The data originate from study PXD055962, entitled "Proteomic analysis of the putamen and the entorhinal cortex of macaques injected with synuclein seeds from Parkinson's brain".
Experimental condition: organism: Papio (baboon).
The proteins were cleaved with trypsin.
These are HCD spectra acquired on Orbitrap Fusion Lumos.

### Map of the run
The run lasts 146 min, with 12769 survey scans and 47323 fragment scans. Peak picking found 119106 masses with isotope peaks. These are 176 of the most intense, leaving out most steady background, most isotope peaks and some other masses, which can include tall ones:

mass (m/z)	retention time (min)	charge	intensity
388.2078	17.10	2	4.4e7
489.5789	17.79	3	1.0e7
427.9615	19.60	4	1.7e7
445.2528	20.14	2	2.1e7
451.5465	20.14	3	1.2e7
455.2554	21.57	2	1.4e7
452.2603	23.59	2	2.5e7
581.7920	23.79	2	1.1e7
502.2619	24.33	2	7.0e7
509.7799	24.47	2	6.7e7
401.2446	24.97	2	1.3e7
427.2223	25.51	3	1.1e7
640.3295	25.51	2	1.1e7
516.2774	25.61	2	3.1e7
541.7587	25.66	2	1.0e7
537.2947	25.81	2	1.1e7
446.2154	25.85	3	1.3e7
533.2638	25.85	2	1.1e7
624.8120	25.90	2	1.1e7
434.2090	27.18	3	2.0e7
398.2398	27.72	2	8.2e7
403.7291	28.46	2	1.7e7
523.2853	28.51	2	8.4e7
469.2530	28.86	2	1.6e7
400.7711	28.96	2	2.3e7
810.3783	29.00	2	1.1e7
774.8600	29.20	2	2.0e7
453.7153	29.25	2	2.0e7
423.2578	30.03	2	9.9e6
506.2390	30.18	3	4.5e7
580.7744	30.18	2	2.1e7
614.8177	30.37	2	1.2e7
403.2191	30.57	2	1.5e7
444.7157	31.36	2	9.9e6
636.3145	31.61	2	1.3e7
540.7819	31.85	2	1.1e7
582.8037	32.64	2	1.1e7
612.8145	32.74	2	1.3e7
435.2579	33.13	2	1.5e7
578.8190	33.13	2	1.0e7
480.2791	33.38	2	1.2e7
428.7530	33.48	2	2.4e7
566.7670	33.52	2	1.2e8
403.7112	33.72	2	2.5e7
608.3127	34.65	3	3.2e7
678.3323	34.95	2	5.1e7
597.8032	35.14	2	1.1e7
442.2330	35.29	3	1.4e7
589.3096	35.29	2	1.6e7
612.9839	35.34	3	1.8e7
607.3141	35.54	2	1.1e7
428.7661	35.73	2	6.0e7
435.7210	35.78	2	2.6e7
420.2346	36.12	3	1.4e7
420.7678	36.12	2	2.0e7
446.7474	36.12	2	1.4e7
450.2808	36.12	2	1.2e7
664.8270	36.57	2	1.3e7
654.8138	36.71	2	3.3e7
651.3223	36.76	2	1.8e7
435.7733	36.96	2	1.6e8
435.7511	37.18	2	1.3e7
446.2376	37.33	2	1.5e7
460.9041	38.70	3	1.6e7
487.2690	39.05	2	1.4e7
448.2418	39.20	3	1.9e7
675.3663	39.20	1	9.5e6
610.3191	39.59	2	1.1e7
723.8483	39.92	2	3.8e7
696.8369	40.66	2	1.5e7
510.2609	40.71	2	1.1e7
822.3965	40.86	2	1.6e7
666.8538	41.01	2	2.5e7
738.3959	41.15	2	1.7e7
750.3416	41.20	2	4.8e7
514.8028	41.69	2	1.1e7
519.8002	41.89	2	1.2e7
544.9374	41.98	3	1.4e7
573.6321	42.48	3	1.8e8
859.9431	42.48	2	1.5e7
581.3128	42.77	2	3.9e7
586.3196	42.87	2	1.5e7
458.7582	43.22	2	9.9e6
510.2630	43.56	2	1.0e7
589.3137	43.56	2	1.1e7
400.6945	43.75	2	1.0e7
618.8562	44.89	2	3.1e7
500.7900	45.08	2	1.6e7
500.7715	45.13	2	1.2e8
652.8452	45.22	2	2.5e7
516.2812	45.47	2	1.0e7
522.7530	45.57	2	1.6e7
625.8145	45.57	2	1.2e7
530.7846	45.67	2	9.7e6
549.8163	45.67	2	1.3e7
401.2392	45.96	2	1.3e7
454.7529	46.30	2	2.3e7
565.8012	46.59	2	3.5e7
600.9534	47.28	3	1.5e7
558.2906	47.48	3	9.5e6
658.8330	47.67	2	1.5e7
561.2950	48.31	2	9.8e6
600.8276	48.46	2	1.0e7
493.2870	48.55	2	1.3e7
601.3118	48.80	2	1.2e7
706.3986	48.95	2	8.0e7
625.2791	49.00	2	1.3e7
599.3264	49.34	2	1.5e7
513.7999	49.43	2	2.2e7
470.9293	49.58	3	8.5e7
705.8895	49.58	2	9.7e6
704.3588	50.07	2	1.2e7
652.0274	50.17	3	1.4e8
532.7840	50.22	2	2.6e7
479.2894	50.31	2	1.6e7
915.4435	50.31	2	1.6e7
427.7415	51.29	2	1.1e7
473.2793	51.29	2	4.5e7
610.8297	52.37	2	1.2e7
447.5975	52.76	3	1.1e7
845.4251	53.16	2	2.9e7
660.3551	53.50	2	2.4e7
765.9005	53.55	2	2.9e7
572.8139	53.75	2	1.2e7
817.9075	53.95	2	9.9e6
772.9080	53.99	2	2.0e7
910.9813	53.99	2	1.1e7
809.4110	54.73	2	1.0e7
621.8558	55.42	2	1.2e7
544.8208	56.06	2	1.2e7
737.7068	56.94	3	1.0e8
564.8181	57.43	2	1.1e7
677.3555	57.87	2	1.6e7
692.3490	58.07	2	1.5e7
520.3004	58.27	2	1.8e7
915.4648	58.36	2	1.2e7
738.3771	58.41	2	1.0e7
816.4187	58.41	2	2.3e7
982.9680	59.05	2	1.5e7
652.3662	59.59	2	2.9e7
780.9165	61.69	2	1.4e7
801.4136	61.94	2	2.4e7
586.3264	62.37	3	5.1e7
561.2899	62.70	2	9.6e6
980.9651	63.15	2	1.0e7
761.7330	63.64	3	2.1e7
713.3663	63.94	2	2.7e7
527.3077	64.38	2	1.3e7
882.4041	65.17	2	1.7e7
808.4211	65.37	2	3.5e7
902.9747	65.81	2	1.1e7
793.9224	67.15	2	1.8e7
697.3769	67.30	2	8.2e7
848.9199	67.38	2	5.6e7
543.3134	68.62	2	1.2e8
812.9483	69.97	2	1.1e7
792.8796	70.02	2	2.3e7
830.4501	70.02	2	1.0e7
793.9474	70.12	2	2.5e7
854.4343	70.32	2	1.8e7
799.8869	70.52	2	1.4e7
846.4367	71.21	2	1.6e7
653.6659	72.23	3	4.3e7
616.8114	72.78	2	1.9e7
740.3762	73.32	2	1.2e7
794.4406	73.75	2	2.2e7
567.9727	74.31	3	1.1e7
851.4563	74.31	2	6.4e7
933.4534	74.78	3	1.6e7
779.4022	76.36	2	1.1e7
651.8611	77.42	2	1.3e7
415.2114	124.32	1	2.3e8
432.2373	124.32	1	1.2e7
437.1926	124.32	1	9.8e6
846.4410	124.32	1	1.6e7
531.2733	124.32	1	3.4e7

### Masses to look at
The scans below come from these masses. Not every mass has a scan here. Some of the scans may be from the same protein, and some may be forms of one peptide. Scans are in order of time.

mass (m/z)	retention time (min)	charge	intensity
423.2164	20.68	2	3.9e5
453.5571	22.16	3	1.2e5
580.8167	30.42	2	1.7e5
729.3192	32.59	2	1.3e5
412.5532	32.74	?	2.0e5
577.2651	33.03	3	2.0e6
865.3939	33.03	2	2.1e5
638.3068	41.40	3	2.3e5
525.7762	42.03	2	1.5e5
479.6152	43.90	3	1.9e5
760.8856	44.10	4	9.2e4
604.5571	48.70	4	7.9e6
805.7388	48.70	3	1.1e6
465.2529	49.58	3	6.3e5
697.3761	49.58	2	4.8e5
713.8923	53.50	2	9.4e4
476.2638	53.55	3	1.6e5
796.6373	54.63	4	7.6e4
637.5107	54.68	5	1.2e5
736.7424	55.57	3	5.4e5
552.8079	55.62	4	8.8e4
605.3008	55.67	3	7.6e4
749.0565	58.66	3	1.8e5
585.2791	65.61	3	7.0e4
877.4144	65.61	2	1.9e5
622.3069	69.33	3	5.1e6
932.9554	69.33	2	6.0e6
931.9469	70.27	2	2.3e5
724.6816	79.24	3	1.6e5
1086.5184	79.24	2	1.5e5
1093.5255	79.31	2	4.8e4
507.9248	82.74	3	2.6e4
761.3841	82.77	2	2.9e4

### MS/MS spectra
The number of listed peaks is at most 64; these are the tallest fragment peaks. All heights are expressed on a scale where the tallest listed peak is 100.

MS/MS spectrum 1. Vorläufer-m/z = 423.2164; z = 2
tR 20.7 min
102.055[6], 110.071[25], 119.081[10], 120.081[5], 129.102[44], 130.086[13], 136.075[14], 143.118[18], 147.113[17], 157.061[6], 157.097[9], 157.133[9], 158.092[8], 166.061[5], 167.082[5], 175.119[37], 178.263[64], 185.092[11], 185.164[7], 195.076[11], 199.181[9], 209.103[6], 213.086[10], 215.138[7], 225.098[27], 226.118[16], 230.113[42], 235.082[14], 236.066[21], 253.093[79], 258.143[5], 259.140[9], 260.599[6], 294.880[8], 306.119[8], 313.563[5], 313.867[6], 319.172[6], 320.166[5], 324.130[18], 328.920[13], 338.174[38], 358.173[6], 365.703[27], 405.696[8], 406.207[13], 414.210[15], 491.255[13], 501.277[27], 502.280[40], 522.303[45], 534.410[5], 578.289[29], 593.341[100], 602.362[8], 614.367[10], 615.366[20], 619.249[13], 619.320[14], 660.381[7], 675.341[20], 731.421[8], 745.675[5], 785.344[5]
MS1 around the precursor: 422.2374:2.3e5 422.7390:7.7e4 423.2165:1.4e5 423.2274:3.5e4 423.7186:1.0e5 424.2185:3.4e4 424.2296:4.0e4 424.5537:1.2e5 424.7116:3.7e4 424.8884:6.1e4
Call: DHAVFTR (0.95)
Protein: DnaJ homolog subfamily A member 1 (DNAJA1, A0A2I3LLW0, Papio anubis)
Annotated peaks: 175.119: y1 +R | 522.303: y4 +VFT | 593.341: y5 +A | 365.703: y6²⁺ +H | 253.093: b2 +DH | 324.130: b3 +A | 158.092: y1-NH3 | 259.140: y2-NH3 | 406.207: y3-NH3 | 235.082: b2-H2O | 306.119: b3-H2O | 225.098: a2 | 414.210: precursor-H2O²⁺ | 110.071: imm(H) | 120.081: imm(F)

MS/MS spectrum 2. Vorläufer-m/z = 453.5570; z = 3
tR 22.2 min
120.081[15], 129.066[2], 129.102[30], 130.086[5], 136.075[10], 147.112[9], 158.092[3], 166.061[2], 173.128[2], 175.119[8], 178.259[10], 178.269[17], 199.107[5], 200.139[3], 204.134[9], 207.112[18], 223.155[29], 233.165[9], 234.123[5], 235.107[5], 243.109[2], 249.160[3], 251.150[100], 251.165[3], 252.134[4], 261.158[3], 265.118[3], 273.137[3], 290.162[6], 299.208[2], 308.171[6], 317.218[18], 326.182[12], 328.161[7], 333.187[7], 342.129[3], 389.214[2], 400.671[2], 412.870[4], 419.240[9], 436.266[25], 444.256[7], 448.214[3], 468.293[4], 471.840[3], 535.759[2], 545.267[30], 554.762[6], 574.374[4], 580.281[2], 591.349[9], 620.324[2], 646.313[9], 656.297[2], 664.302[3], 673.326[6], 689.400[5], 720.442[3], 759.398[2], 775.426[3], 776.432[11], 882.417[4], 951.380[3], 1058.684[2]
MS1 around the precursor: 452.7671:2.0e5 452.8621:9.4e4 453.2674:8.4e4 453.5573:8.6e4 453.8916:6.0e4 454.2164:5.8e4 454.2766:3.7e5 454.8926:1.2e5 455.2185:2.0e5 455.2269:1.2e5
Call: LHPEDFSEKEK (0.90)
Protein: NADH dehydrogenase [ubiquinone] 1 subunit C2 (NDUFC2, A0A096MW31, Papio anubis)
Annotated peaks: 147.112: y1 +K | 620.324: y5 | 882.417: y7 +DF | 554.762: y9²⁺ +PE | 251.150: b2 +LH | 129.102: y1-H2O | 130.086: y1-NH3 | 223.155: a2 | 342.129: internal PED | 120.081: imm(F)

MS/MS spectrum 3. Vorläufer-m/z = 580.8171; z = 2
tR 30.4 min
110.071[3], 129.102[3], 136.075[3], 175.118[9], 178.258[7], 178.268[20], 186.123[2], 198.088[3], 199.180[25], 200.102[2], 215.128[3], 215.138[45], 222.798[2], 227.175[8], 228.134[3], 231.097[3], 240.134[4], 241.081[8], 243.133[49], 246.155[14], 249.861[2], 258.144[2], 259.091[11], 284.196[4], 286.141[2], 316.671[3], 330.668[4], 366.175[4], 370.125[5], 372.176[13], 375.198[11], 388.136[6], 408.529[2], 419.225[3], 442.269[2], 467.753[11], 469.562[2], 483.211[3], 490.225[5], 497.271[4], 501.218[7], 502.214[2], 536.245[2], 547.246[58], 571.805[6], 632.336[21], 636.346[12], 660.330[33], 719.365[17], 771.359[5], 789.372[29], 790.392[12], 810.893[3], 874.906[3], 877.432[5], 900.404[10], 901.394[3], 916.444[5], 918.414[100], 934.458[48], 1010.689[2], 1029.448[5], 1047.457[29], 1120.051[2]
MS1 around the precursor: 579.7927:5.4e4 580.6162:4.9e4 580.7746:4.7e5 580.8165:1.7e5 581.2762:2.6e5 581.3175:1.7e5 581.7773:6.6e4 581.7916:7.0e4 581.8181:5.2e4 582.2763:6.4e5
Call: LLGSASPSSSVR (0.99)
Protein: Vimentin (PRPH, A0A096NAQ5, Papio anubis)
Annotated peaks: 175.118: y1 +R | 632.336: y6 | 316.671: y6²⁺ | 719.365: y7 +S | 790.392: y8 +A | 877.432: y9 +S | 934.458: y10 +G | 227.175: b2 +LL | 284.196: b3 +G | 442.269: b5 +SA | 916.444: y10-H2O | 199.180: a2 | 571.805: precursor-H2O²⁺ | 240.134: internal LGS-H2O | 258.144: internal LGS
Probably mixed in: IEEELGDEAR, 2+, precursor 580.77. Ions: 243.133: b2 | 246.155: y2 | 372.176: b3 | 375.198: y3 | 490.225: y4 | 501.218: b4 | 547.246: y5 | 660.330: y6 | 789.372: y7 | 918.414: y8 | 1047.457: y9

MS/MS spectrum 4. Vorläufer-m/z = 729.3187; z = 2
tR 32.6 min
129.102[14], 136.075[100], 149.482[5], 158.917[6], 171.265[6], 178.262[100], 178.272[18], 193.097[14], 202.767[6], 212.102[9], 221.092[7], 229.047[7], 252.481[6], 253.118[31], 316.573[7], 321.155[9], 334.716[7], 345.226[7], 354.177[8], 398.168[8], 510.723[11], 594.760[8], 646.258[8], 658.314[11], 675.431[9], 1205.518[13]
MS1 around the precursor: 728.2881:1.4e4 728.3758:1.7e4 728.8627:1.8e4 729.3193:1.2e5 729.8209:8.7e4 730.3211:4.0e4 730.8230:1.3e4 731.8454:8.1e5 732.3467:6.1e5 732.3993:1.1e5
Call: GVGSNAATSQM(ox)AGGYA (0.60)
Protein: Plasmolipin (A0A8I5R262, Papio anubis), if the peptide is right
Annotated peaks: 253.118: y2 +YA | 658.314: b8 | 1205.518: b14 | 398.168: b5-NH3 | 129.102: a2 | 193.097: internal GY-CO | 221.092: internal GY | 136.075: imm(Y)

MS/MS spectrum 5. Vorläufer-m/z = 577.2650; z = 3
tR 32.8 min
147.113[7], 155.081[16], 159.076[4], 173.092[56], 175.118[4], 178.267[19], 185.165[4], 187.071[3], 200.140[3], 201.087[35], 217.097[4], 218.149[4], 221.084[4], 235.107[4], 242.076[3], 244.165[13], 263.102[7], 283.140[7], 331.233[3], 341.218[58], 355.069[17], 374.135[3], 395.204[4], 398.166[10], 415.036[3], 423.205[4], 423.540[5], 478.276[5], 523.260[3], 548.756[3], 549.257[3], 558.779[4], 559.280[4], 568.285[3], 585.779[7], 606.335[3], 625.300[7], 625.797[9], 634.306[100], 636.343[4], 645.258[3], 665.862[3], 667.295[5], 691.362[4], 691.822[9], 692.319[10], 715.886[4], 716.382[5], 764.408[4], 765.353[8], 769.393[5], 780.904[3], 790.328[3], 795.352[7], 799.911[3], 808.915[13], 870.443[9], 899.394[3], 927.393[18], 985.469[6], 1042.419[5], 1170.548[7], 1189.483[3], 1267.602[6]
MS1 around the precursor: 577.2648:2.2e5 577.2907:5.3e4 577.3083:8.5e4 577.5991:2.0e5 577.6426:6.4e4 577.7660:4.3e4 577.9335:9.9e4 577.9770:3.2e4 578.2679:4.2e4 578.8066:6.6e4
Call: AEFDPGQDTYQHPPK (0.99)
Protein: Aconitate hydratase, mitochondrial (ACO2, A0A096NKA9, Papio anubis)
Annotated peaks: 147.113: y1 +K | 244.165: y2 +P | 341.218: y3 +P | 478.276: y4 +H | 606.335: y5 +Q | 769.393: y6 +Y | 870.443: y7 +T | 985.469: y8 +D | 1170.548: y10 +GQ | 585.779: y10²⁺ | 1267.602: y11 +P | 634.306: y11²⁺ | 691.822: y12²⁺ +D | 765.353: y13²⁺ +F | 201.087: b2 +AE | 548.756: y9-NH3²⁺ | 625.300: y11-H2O²⁺ | 625.797: y11-NH3²⁺ | 173.092: a2 | 155.081: internal PG | 235.107: internal FD-CO | 263.102: internal FD | 283.140: internal PGQ | 398.166: internal DPGQ | 549.257: y9-NH3²⁺ isotope | 692.319: y12²⁺ isotope
Probably mixed in: DAGM(ox)QLQGYR, 2+, precursor 577.77. Ions: 175.118: y1 | 187.071: b2 | 395.204: y3 | 523.260: y4 | 636.343: y5 | 764.408: y6

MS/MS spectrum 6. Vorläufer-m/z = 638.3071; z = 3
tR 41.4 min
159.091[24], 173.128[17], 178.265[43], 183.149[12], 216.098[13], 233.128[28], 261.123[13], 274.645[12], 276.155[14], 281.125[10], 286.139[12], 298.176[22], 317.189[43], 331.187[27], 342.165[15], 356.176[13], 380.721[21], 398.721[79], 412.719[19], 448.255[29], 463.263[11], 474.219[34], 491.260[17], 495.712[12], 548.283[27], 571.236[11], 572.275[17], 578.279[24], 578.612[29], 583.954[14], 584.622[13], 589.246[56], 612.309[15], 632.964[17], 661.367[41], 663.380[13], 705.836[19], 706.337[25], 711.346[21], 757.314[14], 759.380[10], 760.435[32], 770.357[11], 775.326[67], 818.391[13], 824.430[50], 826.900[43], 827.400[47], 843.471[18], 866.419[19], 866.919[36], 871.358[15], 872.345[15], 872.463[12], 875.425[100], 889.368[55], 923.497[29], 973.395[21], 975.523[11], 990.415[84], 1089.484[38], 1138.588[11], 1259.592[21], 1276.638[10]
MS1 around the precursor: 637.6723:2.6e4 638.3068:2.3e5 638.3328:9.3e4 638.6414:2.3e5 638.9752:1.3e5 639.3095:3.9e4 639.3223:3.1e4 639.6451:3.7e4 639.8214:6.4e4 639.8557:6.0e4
Call: TVFDDPEDAVFVRSM(cam)K (0.25); TVFDDPEDAVFVRSMK(cam) (0.15)
Same sequence; the site is what is uncertain.
Protein: Leucine rich repeat containing 72 (LRRC72, A0A096NZN3, Papio anubis), if the peptide is right
Annotated peaks (first sequence): 824.430: y6 | 412.719: y6²⁺ | 923.497: y7 +V | 173.128: a2

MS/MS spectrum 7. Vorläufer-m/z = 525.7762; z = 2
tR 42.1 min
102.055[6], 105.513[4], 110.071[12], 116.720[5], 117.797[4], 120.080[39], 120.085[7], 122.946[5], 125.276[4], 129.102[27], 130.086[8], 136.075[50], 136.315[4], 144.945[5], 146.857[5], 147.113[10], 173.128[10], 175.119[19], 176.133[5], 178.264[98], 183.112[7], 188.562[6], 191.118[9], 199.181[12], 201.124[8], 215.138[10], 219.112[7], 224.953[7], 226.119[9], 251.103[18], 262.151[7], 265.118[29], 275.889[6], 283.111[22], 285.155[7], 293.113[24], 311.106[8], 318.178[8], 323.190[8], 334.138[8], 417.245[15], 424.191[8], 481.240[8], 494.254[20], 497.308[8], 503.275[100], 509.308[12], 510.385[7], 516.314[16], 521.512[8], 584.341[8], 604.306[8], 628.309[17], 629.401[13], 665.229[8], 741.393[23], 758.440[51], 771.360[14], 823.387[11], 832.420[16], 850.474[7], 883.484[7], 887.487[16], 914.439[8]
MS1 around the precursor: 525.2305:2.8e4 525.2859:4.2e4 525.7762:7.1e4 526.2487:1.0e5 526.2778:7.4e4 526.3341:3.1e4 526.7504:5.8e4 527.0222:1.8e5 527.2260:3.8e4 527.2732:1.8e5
Call: YEEIVLER (0.99)
Protein: Discs large MAGUK scaffold protein 3 (DLG3, A0A2I3MJE9, Papio anubis)
Annotated peaks: 175.119: y1 +R | 417.245: y3 +LE | 516.314: y4 +V | 629.401: y5 +I | 758.440: y6 +E | 887.487: y7 +E | 293.113: b2 +YE | 265.118: a2 | 102.055: imm(E) | 136.075: imm(Y)

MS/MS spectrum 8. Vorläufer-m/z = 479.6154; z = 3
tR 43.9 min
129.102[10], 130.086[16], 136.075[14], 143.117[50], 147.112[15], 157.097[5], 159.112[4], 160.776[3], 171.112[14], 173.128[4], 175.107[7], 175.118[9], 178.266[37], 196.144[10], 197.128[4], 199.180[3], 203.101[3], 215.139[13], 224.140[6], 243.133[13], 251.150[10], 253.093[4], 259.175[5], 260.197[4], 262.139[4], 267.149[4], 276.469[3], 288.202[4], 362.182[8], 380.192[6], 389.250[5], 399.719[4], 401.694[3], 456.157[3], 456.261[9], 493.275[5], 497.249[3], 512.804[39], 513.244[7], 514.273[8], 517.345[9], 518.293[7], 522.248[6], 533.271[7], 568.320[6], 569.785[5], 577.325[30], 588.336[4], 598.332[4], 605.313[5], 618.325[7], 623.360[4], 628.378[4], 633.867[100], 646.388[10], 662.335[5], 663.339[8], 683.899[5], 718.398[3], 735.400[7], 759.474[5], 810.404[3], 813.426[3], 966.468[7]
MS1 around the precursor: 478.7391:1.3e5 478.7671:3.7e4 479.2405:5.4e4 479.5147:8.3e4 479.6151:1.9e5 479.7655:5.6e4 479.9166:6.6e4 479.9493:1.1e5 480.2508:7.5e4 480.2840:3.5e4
Call: AVLELLQRPGNAR (0.99)
Protein: ArfGAP with dual PH domains 1 (A0A8I5R2R1, Papio anubis)
Annotated peaks: 175.118: y1 +R | 514.273: y5 | 399.719: y7²⁺ +QR | 456.261: y8²⁺ +L | 512.804: y9²⁺ +L | 577.325: y10²⁺ +E | 633.867: y11²⁺ +L | 171.112: b2 +AV | 497.249: y5-NH3 | 568.320: y10-H2O²⁺ | 143.117: a2 | 215.139: internal LE-CO | 243.133: internal LE

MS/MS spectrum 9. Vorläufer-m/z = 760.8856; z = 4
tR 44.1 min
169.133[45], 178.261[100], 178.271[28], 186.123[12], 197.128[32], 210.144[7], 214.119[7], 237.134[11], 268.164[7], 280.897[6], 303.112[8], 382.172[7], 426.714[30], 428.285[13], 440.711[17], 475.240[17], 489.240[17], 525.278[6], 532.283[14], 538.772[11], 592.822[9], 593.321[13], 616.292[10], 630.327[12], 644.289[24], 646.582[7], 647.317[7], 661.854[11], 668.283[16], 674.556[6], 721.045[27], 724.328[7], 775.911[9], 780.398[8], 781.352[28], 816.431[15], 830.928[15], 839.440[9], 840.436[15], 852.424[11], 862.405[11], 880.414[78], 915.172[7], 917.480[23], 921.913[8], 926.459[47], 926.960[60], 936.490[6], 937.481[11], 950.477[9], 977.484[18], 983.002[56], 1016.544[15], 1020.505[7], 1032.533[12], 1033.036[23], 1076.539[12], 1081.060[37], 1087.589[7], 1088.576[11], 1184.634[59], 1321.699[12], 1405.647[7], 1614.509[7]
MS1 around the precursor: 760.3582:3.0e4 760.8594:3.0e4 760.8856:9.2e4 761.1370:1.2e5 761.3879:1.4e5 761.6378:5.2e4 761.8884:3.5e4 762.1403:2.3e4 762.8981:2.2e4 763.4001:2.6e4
Call: VHKEDDGVPVIC(pam)QVEHPAVTGNLQTQR (0.90)
Protein: Cell adhesion molecule 1 (CADM1, A0A2I3MCR9, Papio anubis)
Annotated peaks: 532.283: y4 | 816.431: y7 +GNL | 917.480: y8 +T | 1016.544: y9 +V | 1087.589: y10 +A | 1184.634: y11 +P | 592.822: y11²⁺ | 1321.699: y12 +H | 839.440: y15²⁺ +QVE | 926.459: y16²⁺ +C(pam) | 983.002: y17²⁺ +I | 1032.533: y18²⁺ +V | 1081.060: y19²⁺ +P | 721.045: y19³⁺ | 237.134: b2 +VH | 724.328: b6 | 781.352: b7 +G | 880.414: b8 +V | 440.711: b8²⁺ | 489.240: b9²⁺ +P | 1076.539: b10 +V | 538.772: b10²⁺ | 830.928: y15-NH3²⁺ | 382.172: b7-H2O²⁺ | 862.405: b8-H2O | 852.424: a8 | 169.133: internal VP-CO | 197.128: internal VP | 268.164: internal PAV | 303.112: internal C(pam)Q | 593.321: y11²⁺ isotope | 926.960: y16²⁺ isotope | 1033.036: y18²⁺ isotope

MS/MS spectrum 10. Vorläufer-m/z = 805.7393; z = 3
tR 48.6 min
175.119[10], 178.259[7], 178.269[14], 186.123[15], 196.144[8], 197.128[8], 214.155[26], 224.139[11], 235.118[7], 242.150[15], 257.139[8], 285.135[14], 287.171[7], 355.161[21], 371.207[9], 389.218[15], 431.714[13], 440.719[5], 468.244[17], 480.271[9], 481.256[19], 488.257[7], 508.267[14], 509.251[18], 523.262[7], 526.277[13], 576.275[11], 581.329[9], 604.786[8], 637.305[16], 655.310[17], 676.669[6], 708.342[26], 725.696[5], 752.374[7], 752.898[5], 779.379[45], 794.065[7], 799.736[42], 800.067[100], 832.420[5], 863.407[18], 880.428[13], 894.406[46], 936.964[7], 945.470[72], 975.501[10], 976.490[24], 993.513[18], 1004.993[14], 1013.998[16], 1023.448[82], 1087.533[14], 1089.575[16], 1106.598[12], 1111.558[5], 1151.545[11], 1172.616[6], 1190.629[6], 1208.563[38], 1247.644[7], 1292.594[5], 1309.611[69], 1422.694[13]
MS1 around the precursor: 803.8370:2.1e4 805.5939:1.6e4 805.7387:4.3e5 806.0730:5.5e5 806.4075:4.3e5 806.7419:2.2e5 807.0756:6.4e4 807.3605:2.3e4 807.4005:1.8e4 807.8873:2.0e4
Call: QLFHPEQLITGKEDAANNYAR (0.99)
Protein: Tubulin alpha chain (A0A096P3B3, Papio anubis)
Annotated peaks: 175.119: y1 +R | 523.262: y4 +NYA | 637.305: y5 +N | 708.342: y6 +A | 779.379: y7 +A | 894.406: y8 +D | 1023.448: y9 +E | 1151.545: y10 +K | 576.275: y10²⁺ | 1208.563: y11 +G | 604.786: y11²⁺ | 1309.611: y12 +T | 655.310: y12²⁺ | 1422.694: y13 +I | 832.420: y15²⁺ +QL | 945.470: y17²⁺ +PE | 1013.998: y18²⁺ +H | 1087.533: y19²⁺ +F | 242.150: b2 +QL | 389.218: b3 +F | 526.277: b4 +H | 752.374: b6 +PE | 880.428: b7 +Q | 440.719: b7²⁺ | 993.513: b8 +L | 1106.598: b9 +I | 1292.594: y12-NH3 | 936.964: y17-NH3²⁺ | 1004.993: y18-H2O²⁺ | 224.139: b2-H2O | 371.207: b3-H2O | 508.267: b4-H2O | 509.251: b4-NH3 | 863.407: b7-NH3 | 431.714: b7-H2O²⁺ | 975.501: b8-H2O | 976.490: b8-NH3 | 488.257: b8-H2O²⁺ | 1089.575: b9-NH3 | 1190.629: b10-NH3 | 1247.644: b11-NH3 | 752.898: b13-NH3²⁺ | 214.155: a2 | 799.736: precursor-H2O³⁺ | 800.067: precursor-NH3³⁺ | 186.123: internal GK | 235.118: internal HP | 257.139: internal FH-CO | 285.135: internal FH | 287.171: internal TGK | 355.161: internal PEQ | 468.244: internal PEQL | 581.329: internal PEQLI

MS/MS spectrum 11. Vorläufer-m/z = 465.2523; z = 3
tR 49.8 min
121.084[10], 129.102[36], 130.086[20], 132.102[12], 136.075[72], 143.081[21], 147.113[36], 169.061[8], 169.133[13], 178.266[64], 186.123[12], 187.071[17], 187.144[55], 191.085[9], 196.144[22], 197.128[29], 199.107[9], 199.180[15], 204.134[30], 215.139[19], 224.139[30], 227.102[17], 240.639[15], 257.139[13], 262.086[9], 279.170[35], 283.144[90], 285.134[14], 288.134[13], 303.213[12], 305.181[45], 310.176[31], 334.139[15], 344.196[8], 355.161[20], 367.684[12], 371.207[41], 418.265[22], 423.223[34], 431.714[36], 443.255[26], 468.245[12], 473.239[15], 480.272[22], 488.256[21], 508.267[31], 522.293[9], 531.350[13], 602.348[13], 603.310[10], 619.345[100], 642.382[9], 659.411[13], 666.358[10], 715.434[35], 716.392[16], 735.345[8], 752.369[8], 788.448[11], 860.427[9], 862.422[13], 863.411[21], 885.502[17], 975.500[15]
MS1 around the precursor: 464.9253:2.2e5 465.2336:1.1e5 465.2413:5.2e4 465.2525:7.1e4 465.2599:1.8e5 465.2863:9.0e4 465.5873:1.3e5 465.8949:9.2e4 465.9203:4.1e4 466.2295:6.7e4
Call: (pyro)-QLFHPEQLITGK (0.99)
Protein: Tubulin alpha chain (A0A096P3B3, Papio anubis)
Annotated peaks: 147.113: y1 +K | 204.134: y2 +G | 305.181: y3 +T | 418.265: y4 +I | 531.350: y5 +L | 659.411: y6 +Q | 788.448: y7 +E | 885.502: y8 +P | 443.255: y8²⁺ | 735.345: b6 | 863.411: b7 +Q | 129.102: y1-H2O | 130.086: y1-NH3 | 186.123: y2-H2O | 642.382: y6-NH3 | 355.161: b3-NH3 | 197.128: a2 | 344.196: a3 | 468.245: internal PEQL

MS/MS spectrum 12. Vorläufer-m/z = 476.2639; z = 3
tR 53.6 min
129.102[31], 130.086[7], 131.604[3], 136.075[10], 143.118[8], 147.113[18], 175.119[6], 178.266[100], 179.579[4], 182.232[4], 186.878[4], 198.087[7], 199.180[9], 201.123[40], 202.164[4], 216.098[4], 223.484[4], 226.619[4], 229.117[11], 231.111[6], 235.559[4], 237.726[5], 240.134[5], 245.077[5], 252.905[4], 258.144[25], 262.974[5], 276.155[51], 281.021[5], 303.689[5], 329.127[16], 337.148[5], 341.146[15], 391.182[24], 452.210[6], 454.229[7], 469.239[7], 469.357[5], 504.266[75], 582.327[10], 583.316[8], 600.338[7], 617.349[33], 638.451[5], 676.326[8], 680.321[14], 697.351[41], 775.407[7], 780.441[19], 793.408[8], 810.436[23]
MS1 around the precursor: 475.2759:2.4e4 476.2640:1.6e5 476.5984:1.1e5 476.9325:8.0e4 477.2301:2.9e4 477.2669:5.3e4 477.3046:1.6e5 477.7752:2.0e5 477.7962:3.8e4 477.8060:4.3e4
Call: DLKPENLLLDEK (0.99)
Protein: BR serine/threonine kinase 1 (BRSK1, A0A0A0MVT9, Papio anubis)
Annotated peaks: 147.113: y1 +K | 276.155: y2 +E | 391.182: y3 +D | 504.266: y4 +L | 617.349: y5 +L | 229.117: b2 +DL | 697.351: b6 | 810.436: b7 +L | 129.102: y1-H2O | 130.086: y1-NH3 | 258.144: y2-H2O | 680.321: b6-NH3 | 793.408: b7-NH3 | 201.123: a2 | 245.077: internal DE | 341.146: internal PEN | 454.229: internal PENL | 469.239: internal KPEN

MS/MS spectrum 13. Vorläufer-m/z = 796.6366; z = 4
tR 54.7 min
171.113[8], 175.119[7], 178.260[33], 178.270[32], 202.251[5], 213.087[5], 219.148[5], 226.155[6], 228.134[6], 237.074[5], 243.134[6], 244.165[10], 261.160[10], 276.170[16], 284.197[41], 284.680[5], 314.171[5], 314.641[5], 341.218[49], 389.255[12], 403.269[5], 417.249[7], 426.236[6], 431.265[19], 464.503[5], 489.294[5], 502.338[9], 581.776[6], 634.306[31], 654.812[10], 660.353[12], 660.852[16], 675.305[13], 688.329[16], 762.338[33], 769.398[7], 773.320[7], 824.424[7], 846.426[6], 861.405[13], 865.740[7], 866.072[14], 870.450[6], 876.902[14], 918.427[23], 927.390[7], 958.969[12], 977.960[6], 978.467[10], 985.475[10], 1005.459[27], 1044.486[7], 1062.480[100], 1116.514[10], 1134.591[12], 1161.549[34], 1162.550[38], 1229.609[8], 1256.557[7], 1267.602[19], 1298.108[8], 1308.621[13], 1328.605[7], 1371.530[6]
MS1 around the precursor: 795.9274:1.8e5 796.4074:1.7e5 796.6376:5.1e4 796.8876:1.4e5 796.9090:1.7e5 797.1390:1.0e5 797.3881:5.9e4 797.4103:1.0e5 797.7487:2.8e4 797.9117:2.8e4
Against scan 5, the neutral mass is about 1453.74 Da heavier. Recurring here: scan 5's y2, y3, y6, y7, y8, y11 and y11²⁺.
Call: FKLEAPDADELPKAEFDPGQDTYQHPPK (0.90)
Protein: Aconitate hydratase, mitochondrial (ACO2, A0A096NKA9, Papio anubis)
Annotated peaks: 244.165: y2 +PK | 341.218: y3 +P | 171.113: y3²⁺ | 769.398: y6 +YQH | 870.450: y7 +T | 985.475: y8 +D | 1267.602: y11 +PGQ | 634.306: y11²⁺ | 977.960: y17²⁺ | 1298.108: y23²⁺ | 865.740: y23³⁺ | 276.170: b2 +FK | 389.255: b3 +L | 1116.514: b10 | 1229.609: b11 +L | 958.969: b17²⁺ | 226.155: y2-H2O | 314.171: internal LEA | 426.236: internal PKAE | 688.329: internal PKAEFD | 866.072: y23³⁺ isotope | 978.467: y17²⁺ isotope

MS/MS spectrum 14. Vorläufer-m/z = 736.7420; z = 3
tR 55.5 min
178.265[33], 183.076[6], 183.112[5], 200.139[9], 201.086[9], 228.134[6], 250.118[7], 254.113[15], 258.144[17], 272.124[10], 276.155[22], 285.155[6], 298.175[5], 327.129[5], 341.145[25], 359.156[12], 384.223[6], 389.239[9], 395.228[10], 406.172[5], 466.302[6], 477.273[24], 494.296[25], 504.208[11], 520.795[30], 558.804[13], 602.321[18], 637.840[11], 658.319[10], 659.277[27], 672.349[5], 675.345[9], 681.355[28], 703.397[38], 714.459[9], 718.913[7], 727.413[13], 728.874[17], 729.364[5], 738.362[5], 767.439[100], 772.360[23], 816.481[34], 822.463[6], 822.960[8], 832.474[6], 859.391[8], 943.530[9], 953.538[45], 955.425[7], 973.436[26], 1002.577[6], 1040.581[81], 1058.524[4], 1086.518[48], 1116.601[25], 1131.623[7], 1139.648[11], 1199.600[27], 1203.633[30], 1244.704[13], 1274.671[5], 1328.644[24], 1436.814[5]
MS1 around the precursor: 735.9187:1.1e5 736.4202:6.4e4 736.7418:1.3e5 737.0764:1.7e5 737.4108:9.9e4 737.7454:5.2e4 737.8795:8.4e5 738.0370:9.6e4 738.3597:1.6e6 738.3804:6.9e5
Call: VGINYQPPTVVPGGDLAKVQR (0.90)
Protein: Tubulin alpha chain (A0A096P3B3, Papio anubis)
Annotated peaks: 714.459: y6 | 943.530: y9 +GGD | 1040.581: y10 +P | 520.795: y10²⁺ | 1139.648: y11 +V | 1436.814: y14 +PTV | 718.913: y14²⁺ | 767.439: y15²⁺ +P | 384.223: b4 | 675.345: b6 +YQ | 822.463: y16-H2O²⁺ | 822.960: y16-NH3²⁺ | 658.319: b6-NH3 | 285.155: internal GIN | 298.175: internal PTV | 327.129: internal PGGD | 395.228: internal PPTV | 406.172: internal NYQ | 494.296: internal PPTVV

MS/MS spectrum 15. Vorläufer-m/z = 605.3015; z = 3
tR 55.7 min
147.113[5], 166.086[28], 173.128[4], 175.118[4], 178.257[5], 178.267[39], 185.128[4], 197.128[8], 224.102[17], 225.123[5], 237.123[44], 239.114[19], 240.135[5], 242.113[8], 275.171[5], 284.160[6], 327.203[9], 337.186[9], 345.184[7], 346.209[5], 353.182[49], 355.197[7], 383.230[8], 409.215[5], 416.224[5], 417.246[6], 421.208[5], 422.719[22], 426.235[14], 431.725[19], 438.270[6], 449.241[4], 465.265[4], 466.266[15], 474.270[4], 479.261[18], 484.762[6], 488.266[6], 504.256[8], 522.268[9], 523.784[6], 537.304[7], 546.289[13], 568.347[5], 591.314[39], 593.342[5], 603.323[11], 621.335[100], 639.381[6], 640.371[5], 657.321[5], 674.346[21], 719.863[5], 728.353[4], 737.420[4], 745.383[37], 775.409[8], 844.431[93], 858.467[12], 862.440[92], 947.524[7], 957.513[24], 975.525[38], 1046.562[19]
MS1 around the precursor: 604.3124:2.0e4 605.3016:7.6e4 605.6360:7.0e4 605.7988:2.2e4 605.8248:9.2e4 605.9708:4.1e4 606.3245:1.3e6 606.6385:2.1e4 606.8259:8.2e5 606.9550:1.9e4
Call: (pyro)-QQLENEVKSTQEEIR (0.98)
Protein: Periplakin (PPL, A0A096NLI0, Papio anubis)
Annotated peaks: 175.118: y1 +R | 417.246: y3 +EI | 546.289: y4 +E | 674.346: y5 +Q | 775.409: y6 +T | 862.440: y7 +S | 431.725: y7²⁺ | 353.182: b3 +(pyro)-QQL | 657.321: y5-NH3 | 844.431: y7-H2O | 422.719: y7-H2O²⁺

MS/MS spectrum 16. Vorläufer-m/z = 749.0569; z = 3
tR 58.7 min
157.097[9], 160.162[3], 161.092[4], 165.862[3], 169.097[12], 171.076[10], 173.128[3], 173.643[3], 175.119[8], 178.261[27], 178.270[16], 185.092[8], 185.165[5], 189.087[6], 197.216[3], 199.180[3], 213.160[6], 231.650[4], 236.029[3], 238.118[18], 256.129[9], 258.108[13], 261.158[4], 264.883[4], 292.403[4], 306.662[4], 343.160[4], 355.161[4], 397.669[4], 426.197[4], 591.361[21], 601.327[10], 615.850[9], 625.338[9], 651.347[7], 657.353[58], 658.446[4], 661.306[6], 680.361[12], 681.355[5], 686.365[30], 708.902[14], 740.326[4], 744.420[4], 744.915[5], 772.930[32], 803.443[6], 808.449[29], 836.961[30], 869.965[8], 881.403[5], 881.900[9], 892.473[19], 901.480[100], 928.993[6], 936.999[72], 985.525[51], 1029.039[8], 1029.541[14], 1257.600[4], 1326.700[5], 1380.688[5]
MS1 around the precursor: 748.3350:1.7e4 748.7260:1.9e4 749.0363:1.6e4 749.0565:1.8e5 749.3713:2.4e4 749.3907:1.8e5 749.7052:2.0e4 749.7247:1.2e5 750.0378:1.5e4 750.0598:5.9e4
Call: TSSPAQ(deam)GAGASVSALRPDLGFVR (0.99)
Protein: Plasmolipin (A0A8I5R262, Papio anubis)
Annotated peaks: 175.119: y1 +R | 591.361: y5 | 803.443: y7 +PD | 615.850: y11²⁺ | 708.902: y13²⁺ +SV | 744.420: y14²⁺ +A | 772.930: y15²⁺ +G | 808.449: y16²⁺ +A | 836.961: y17²⁺ +G | 901.480: y18²⁺ +Q(deam) | 936.999: y19²⁺ +A | 985.525: y20²⁺ +P | 657.353: y20³⁺ | 1029.039: y21²⁺ +S | 686.365: y21³⁺ | 189.087: b2 +TS | 892.473: y18-H2O²⁺ | 171.076: b2-H2O | 258.108: b3-H2O | 355.161: b4-H2O | 426.197: b5-H2O | 740.326: b9-H2O | 161.092: a2 | 157.097: internal SP-CO | 169.097: internal PA | 185.092: internal SP | 238.118: internal SPA-H2O | 256.129: internal SPA | 343.160: internal SSPA | 744.915: y14²⁺ isotope | 1029.541: y21²⁺ isotope

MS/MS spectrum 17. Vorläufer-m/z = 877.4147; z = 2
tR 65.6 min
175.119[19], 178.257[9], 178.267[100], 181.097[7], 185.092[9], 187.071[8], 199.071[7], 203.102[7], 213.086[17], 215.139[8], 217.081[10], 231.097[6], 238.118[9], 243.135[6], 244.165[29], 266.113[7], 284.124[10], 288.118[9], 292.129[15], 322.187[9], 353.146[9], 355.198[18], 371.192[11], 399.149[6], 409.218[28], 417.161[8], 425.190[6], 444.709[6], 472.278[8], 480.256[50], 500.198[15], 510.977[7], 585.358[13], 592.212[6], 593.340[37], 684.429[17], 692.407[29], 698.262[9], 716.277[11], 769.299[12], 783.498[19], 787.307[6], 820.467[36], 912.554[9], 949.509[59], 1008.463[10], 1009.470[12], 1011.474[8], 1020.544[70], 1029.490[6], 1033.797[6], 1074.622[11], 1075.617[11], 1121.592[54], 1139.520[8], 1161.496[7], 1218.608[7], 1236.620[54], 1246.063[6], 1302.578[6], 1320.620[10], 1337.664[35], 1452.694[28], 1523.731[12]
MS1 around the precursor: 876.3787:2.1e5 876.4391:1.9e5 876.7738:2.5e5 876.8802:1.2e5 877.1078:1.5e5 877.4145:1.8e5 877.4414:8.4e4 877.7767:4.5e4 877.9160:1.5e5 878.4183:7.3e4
Call: ETADTDTAEQVIASFR (0.99)
Protein: F-actin cross-linking protein (ACTN2, A0A2I3MJZ3, Papio anubis)
Annotated peaks: 175.119: y1 +R | 322.187: y2 +F | 409.218: y3 +S | 480.256: y4 +A | 593.340: y5 +I | 692.407: y6 +V | 820.467: y7 +Q | 949.509: y8 +E | 1020.544: y9 +A | 1121.592: y10 +T | 1236.620: y11 +D | 1337.664: y12 +T | 1452.694: y13 +D | 1523.731: y14 +A | 231.097: b2 +ET | 417.161: b4 +AD | 1161.496: b11 | 1218.608: y11-H2O | 213.086: b2-H2O | 284.124: b3-H2O | 399.149: b4-H2O | 500.198: b5-H2O | 716.277: b7-H2O | 787.307: b8-H2O | 203.102: a2 | 187.071: internal AD | 199.071: internal DT-H2O | 217.081: internal DT | 288.118: internal TAD

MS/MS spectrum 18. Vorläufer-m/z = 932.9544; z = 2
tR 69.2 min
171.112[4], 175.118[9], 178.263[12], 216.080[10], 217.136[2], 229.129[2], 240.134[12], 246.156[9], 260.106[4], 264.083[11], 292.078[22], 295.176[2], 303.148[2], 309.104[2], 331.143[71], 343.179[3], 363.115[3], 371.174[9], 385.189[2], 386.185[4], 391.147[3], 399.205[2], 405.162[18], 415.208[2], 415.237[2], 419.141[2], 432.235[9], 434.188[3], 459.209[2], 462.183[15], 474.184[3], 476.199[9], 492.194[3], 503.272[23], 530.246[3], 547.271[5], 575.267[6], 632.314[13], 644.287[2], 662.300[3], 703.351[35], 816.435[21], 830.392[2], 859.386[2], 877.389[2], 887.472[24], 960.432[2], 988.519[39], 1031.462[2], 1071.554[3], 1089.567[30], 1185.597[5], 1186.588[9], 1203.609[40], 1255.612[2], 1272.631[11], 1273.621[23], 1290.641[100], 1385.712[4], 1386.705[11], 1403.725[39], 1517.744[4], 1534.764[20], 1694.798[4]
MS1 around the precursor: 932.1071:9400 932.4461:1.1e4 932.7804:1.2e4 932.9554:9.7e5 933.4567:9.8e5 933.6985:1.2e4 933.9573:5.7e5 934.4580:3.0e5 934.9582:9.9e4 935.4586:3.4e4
Call: AVC(cam)MLSNTTAIAEAWAR (0.99)
Protein: a variant or close relative of Tubulin alpha chain (A0A096P3B3, Papio anubis)
Annotated peaks: 175.118: y1 +R | 246.156: y2 +A | 432.235: y3 +W | 503.272: y4 +A | 632.314: y5 +E | 703.351: y6 +A | 816.435: y7 +I | 887.472: y8 +A | 988.519: y9 +T | 1089.567: y10 +T | 1203.609: y11 +N | 1290.641: y12 +S | 1403.725: y13 +L | 1534.764: y14 +M | 1694.798: y15 +C(cam) | 171.112: b2 +AV | 331.143: b3 +C(cam) | 462.183: b4 +M | 575.267: b5 +L | 662.300: b6 +S | 877.389: b8 +NT | 229.129: y2-NH3 | 415.208: y3-NH3 | 1071.554: y10-H2O | 1185.597: y11-H2O | 1186.588: y11-NH3 | 1272.631: y12-H2O | 1273.621: y12-NH3 | 1385.712: y13-H2O | 1386.705: y13-NH3 | 1517.744: y14-NH3 | 644.287: b6-H2O | 859.386: b8-H2O | 960.432: b9-H2O | 1031.462: b10-H2O | 303.148: a3 | 434.188: a4 | 547.271: a5 | 260.106: internal VC(cam) | 264.083: internal C(cam)M-CO | 292.078: internal C(cam)M | 391.147: internal VC(cam)M | 405.162: internal C(cam)ML | 492.194: internal C(cam)MLS

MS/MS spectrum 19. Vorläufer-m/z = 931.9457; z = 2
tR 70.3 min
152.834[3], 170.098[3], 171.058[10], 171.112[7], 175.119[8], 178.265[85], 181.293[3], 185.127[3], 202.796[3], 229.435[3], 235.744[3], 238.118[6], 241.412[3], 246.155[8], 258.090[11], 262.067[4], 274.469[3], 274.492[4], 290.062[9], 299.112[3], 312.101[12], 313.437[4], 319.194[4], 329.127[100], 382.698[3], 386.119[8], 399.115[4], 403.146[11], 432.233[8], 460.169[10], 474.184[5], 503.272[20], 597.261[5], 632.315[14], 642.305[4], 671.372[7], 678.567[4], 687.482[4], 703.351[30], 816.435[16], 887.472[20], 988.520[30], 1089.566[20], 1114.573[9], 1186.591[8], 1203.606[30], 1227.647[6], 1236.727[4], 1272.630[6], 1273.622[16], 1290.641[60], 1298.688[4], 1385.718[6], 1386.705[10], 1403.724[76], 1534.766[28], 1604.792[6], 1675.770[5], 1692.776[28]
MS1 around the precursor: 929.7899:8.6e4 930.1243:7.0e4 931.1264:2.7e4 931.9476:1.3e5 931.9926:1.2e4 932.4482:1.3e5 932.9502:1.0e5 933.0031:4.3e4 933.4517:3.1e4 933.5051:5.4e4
Call: unidentified

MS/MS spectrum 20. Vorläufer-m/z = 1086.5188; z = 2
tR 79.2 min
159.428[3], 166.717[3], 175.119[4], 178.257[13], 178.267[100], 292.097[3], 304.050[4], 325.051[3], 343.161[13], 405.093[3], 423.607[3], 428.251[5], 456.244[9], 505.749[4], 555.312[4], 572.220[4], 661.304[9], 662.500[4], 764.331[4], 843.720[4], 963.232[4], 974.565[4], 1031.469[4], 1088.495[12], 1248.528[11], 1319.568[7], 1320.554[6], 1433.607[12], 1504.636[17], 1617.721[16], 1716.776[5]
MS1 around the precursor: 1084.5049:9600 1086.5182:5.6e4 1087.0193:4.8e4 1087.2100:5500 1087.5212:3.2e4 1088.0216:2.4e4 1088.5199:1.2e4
Call: DLGGIVLANAC(cam)GPC(cam)IGQWDR (0.99)
Protein: Aconitate hydratase, mitochondrial (ACO2, A0A096NKA9, Papio anubis)
Annotated peaks: 175.119: y1 +R | 661.304: y5 | 1031.469: y8 +PC(cam)I | 1088.495: y9 +G | 1248.528: y10 +C(cam) | 1319.568: y11 +A | 1433.607: y12 +N | 1504.636: y13 +A | 1617.721: y14 +L | 1716.776: y15 +V | 343.161: b4 | 456.244: b5 +I | 555.312: b6 +V | 428.251: a5

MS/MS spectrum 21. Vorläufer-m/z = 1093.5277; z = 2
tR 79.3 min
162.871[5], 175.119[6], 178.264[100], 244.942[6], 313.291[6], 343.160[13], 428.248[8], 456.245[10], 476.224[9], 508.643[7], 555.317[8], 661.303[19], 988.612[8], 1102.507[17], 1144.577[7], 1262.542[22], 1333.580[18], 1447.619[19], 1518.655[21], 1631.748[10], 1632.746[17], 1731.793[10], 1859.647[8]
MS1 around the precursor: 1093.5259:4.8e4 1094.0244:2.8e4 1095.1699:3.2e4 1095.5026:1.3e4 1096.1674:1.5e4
Compared with scan 20, this peptide measures about 14.02 Da heavier. The peaks in common include that scan's b4, b5, b6, y1 and y5. Shifted by that mass: that scan's y9 to 1102.507, y10 to 1262.542, y11 to 1333.580, y12 to 1447.619, y13 to 1518.655.
Call: DLGGIVLANAC(cam)GPC(pam)IGQWDR (0.70)
Protein: Aconitate hydratase, mitochondrial (ACO2, A0A096NKA9, Papio anubis), if the peptide is right
Annotated peaks: 175.119: y1 +R | 476.224: y3 +WD | 661.303: y5 +GQ | 1102.507: y9 | 1262.542: y10 +C(cam) | 1333.580: y11 +A | 1447.619: y12 +N | 1518.655: y13 +A | 1631.748: y14 +L | 343.160: b4 | 456.245: b5 +I | 555.317: b6 +V | 428.248: a5 | 1632.746: y14 isotope

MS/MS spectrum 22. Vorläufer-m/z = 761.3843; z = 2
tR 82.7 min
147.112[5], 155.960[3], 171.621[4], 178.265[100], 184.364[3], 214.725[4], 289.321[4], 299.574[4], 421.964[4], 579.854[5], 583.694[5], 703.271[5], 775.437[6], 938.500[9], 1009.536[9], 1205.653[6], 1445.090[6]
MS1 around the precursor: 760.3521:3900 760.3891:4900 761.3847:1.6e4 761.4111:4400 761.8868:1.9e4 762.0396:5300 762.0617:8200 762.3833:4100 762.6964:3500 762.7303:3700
Call: SNDPVAYALAEMLK (0.90)
Protein: Tudor domain containing 7 (TDRD7, A0A096P138, Papio anubis)
Annotated peaks: 147.112: y1 +K | 775.437: y7 | 938.500: y8 +Y | 1009.536: y9 +A | 1205.653: y11 +PV

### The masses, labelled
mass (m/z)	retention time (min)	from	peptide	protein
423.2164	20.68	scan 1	DHAVFTR	DNAJA1
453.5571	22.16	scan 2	LHPEDFSEKEK	NDUFC2
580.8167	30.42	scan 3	LLGSASPSSSVR	PRPH
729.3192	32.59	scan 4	GVGSNAATSQM(ox)AGGYA (uncertain)	Plasmolipin (A0A8I5R262), if the peptide is right
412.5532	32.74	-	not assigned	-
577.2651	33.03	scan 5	AEFDPGQDTYQHPPK	ACO2
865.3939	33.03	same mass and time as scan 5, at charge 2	AEFDPGQDTYQHPPK	ACO2
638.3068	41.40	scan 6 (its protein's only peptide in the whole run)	TVFDDPEDAVFVRSM(cam)K (only a guess)	LRRC72, if the peptide is right (rests on one peptide)
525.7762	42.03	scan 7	YEEIVLER	DLG3
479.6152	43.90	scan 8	AVLELLQRPGNAR	ArfGAP with dual PH domains 1 (A0A8I5R2R1)
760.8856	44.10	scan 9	VHKEDDGVPVIC(pam)QVEHPAVTGNLQTQR	CADM1
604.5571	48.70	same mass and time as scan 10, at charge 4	QLFHPEQLITGKEDAANNYAR	Tubulin alpha chain (A0A096P3B3)
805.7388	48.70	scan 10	QLFHPEQLITGKEDAANNYAR	Tubulin alpha chain (A0A096P3B3)
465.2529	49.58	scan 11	(pyro)-QLFHPEQLITGK	Tubulin alpha chain (A0A096P3B3)
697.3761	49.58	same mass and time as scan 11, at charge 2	(pyro)-QLFHPEQLITGK	Tubulin alpha chain (A0A096P3B3)
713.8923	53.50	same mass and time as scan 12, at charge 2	DLKPENLLLDEK	BRSK1
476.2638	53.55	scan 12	DLKPENLLLDEK	BRSK1
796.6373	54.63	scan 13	FKLEAPDADELPKAEFDPGQDTYQHPPK	ACO2
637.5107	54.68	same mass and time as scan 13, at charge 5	FKLEAPDADELPKAEFDPGQDTYQHPPK	ACO2
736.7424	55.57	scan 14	VGINYQPPTVVPGGDLAKVQR	Tubulin alpha chain (A0A096P3B3)
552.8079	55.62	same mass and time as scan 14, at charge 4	VGINYQPPTVVPGGDLAKVQR	Tubulin alpha chain (A0A096P3B3)
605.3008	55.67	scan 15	(pyro)-QQLENEVKSTQEEIR	PPL
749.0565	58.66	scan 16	TSSPAQ(deam)GAGASVSALRPDLGFVR	Plasmolipin (A0A8I5R262)
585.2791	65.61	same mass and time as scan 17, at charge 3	ETADTDTAEQVIASFR	ACTN2
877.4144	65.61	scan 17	ETADTDTAEQVIASFR	ACTN2
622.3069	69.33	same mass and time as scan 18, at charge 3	AVC(cam)MLSNTTAIAEAWAR	a variant or close relative of Tubulin alpha chain (A0A096P3B3)
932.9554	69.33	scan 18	AVC(cam)MLSNTTAIAEAWAR	a variant or close relative of Tubulin alpha chain (A0A096P3B3)
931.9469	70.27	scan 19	not assigned	-
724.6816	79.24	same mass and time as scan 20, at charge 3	DLGGIVLANAC(cam)GPC(cam)IGQWDR	ACO2
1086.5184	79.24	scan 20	DLGGIVLANAC(cam)GPC(cam)IGQWDR	ACO2
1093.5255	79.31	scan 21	DLGGIVLANAC(cam)GPC(pam)IGQWDR (uncertain)	ACO2, if the peptide is right
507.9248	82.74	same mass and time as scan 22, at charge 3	SNDPVAYALAEMLK	TDRD7
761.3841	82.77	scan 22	SNDPVAYALAEMLK	TDRD7

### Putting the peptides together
- Scans 5, 13 and 20: 3 peptides of Aconitate hydratase, mitochondrial (ACO2, A0A096NKA9, Papio anubis). These scans cover residues 484-503 and 568-595 of its 826 residues. Scan 21 may belong here too.
- Scans 10, 11, 14 and 18: 4 peptides of Tubulin alpha chain (A0A096P3B3, Papio anubis) or of its close relatives.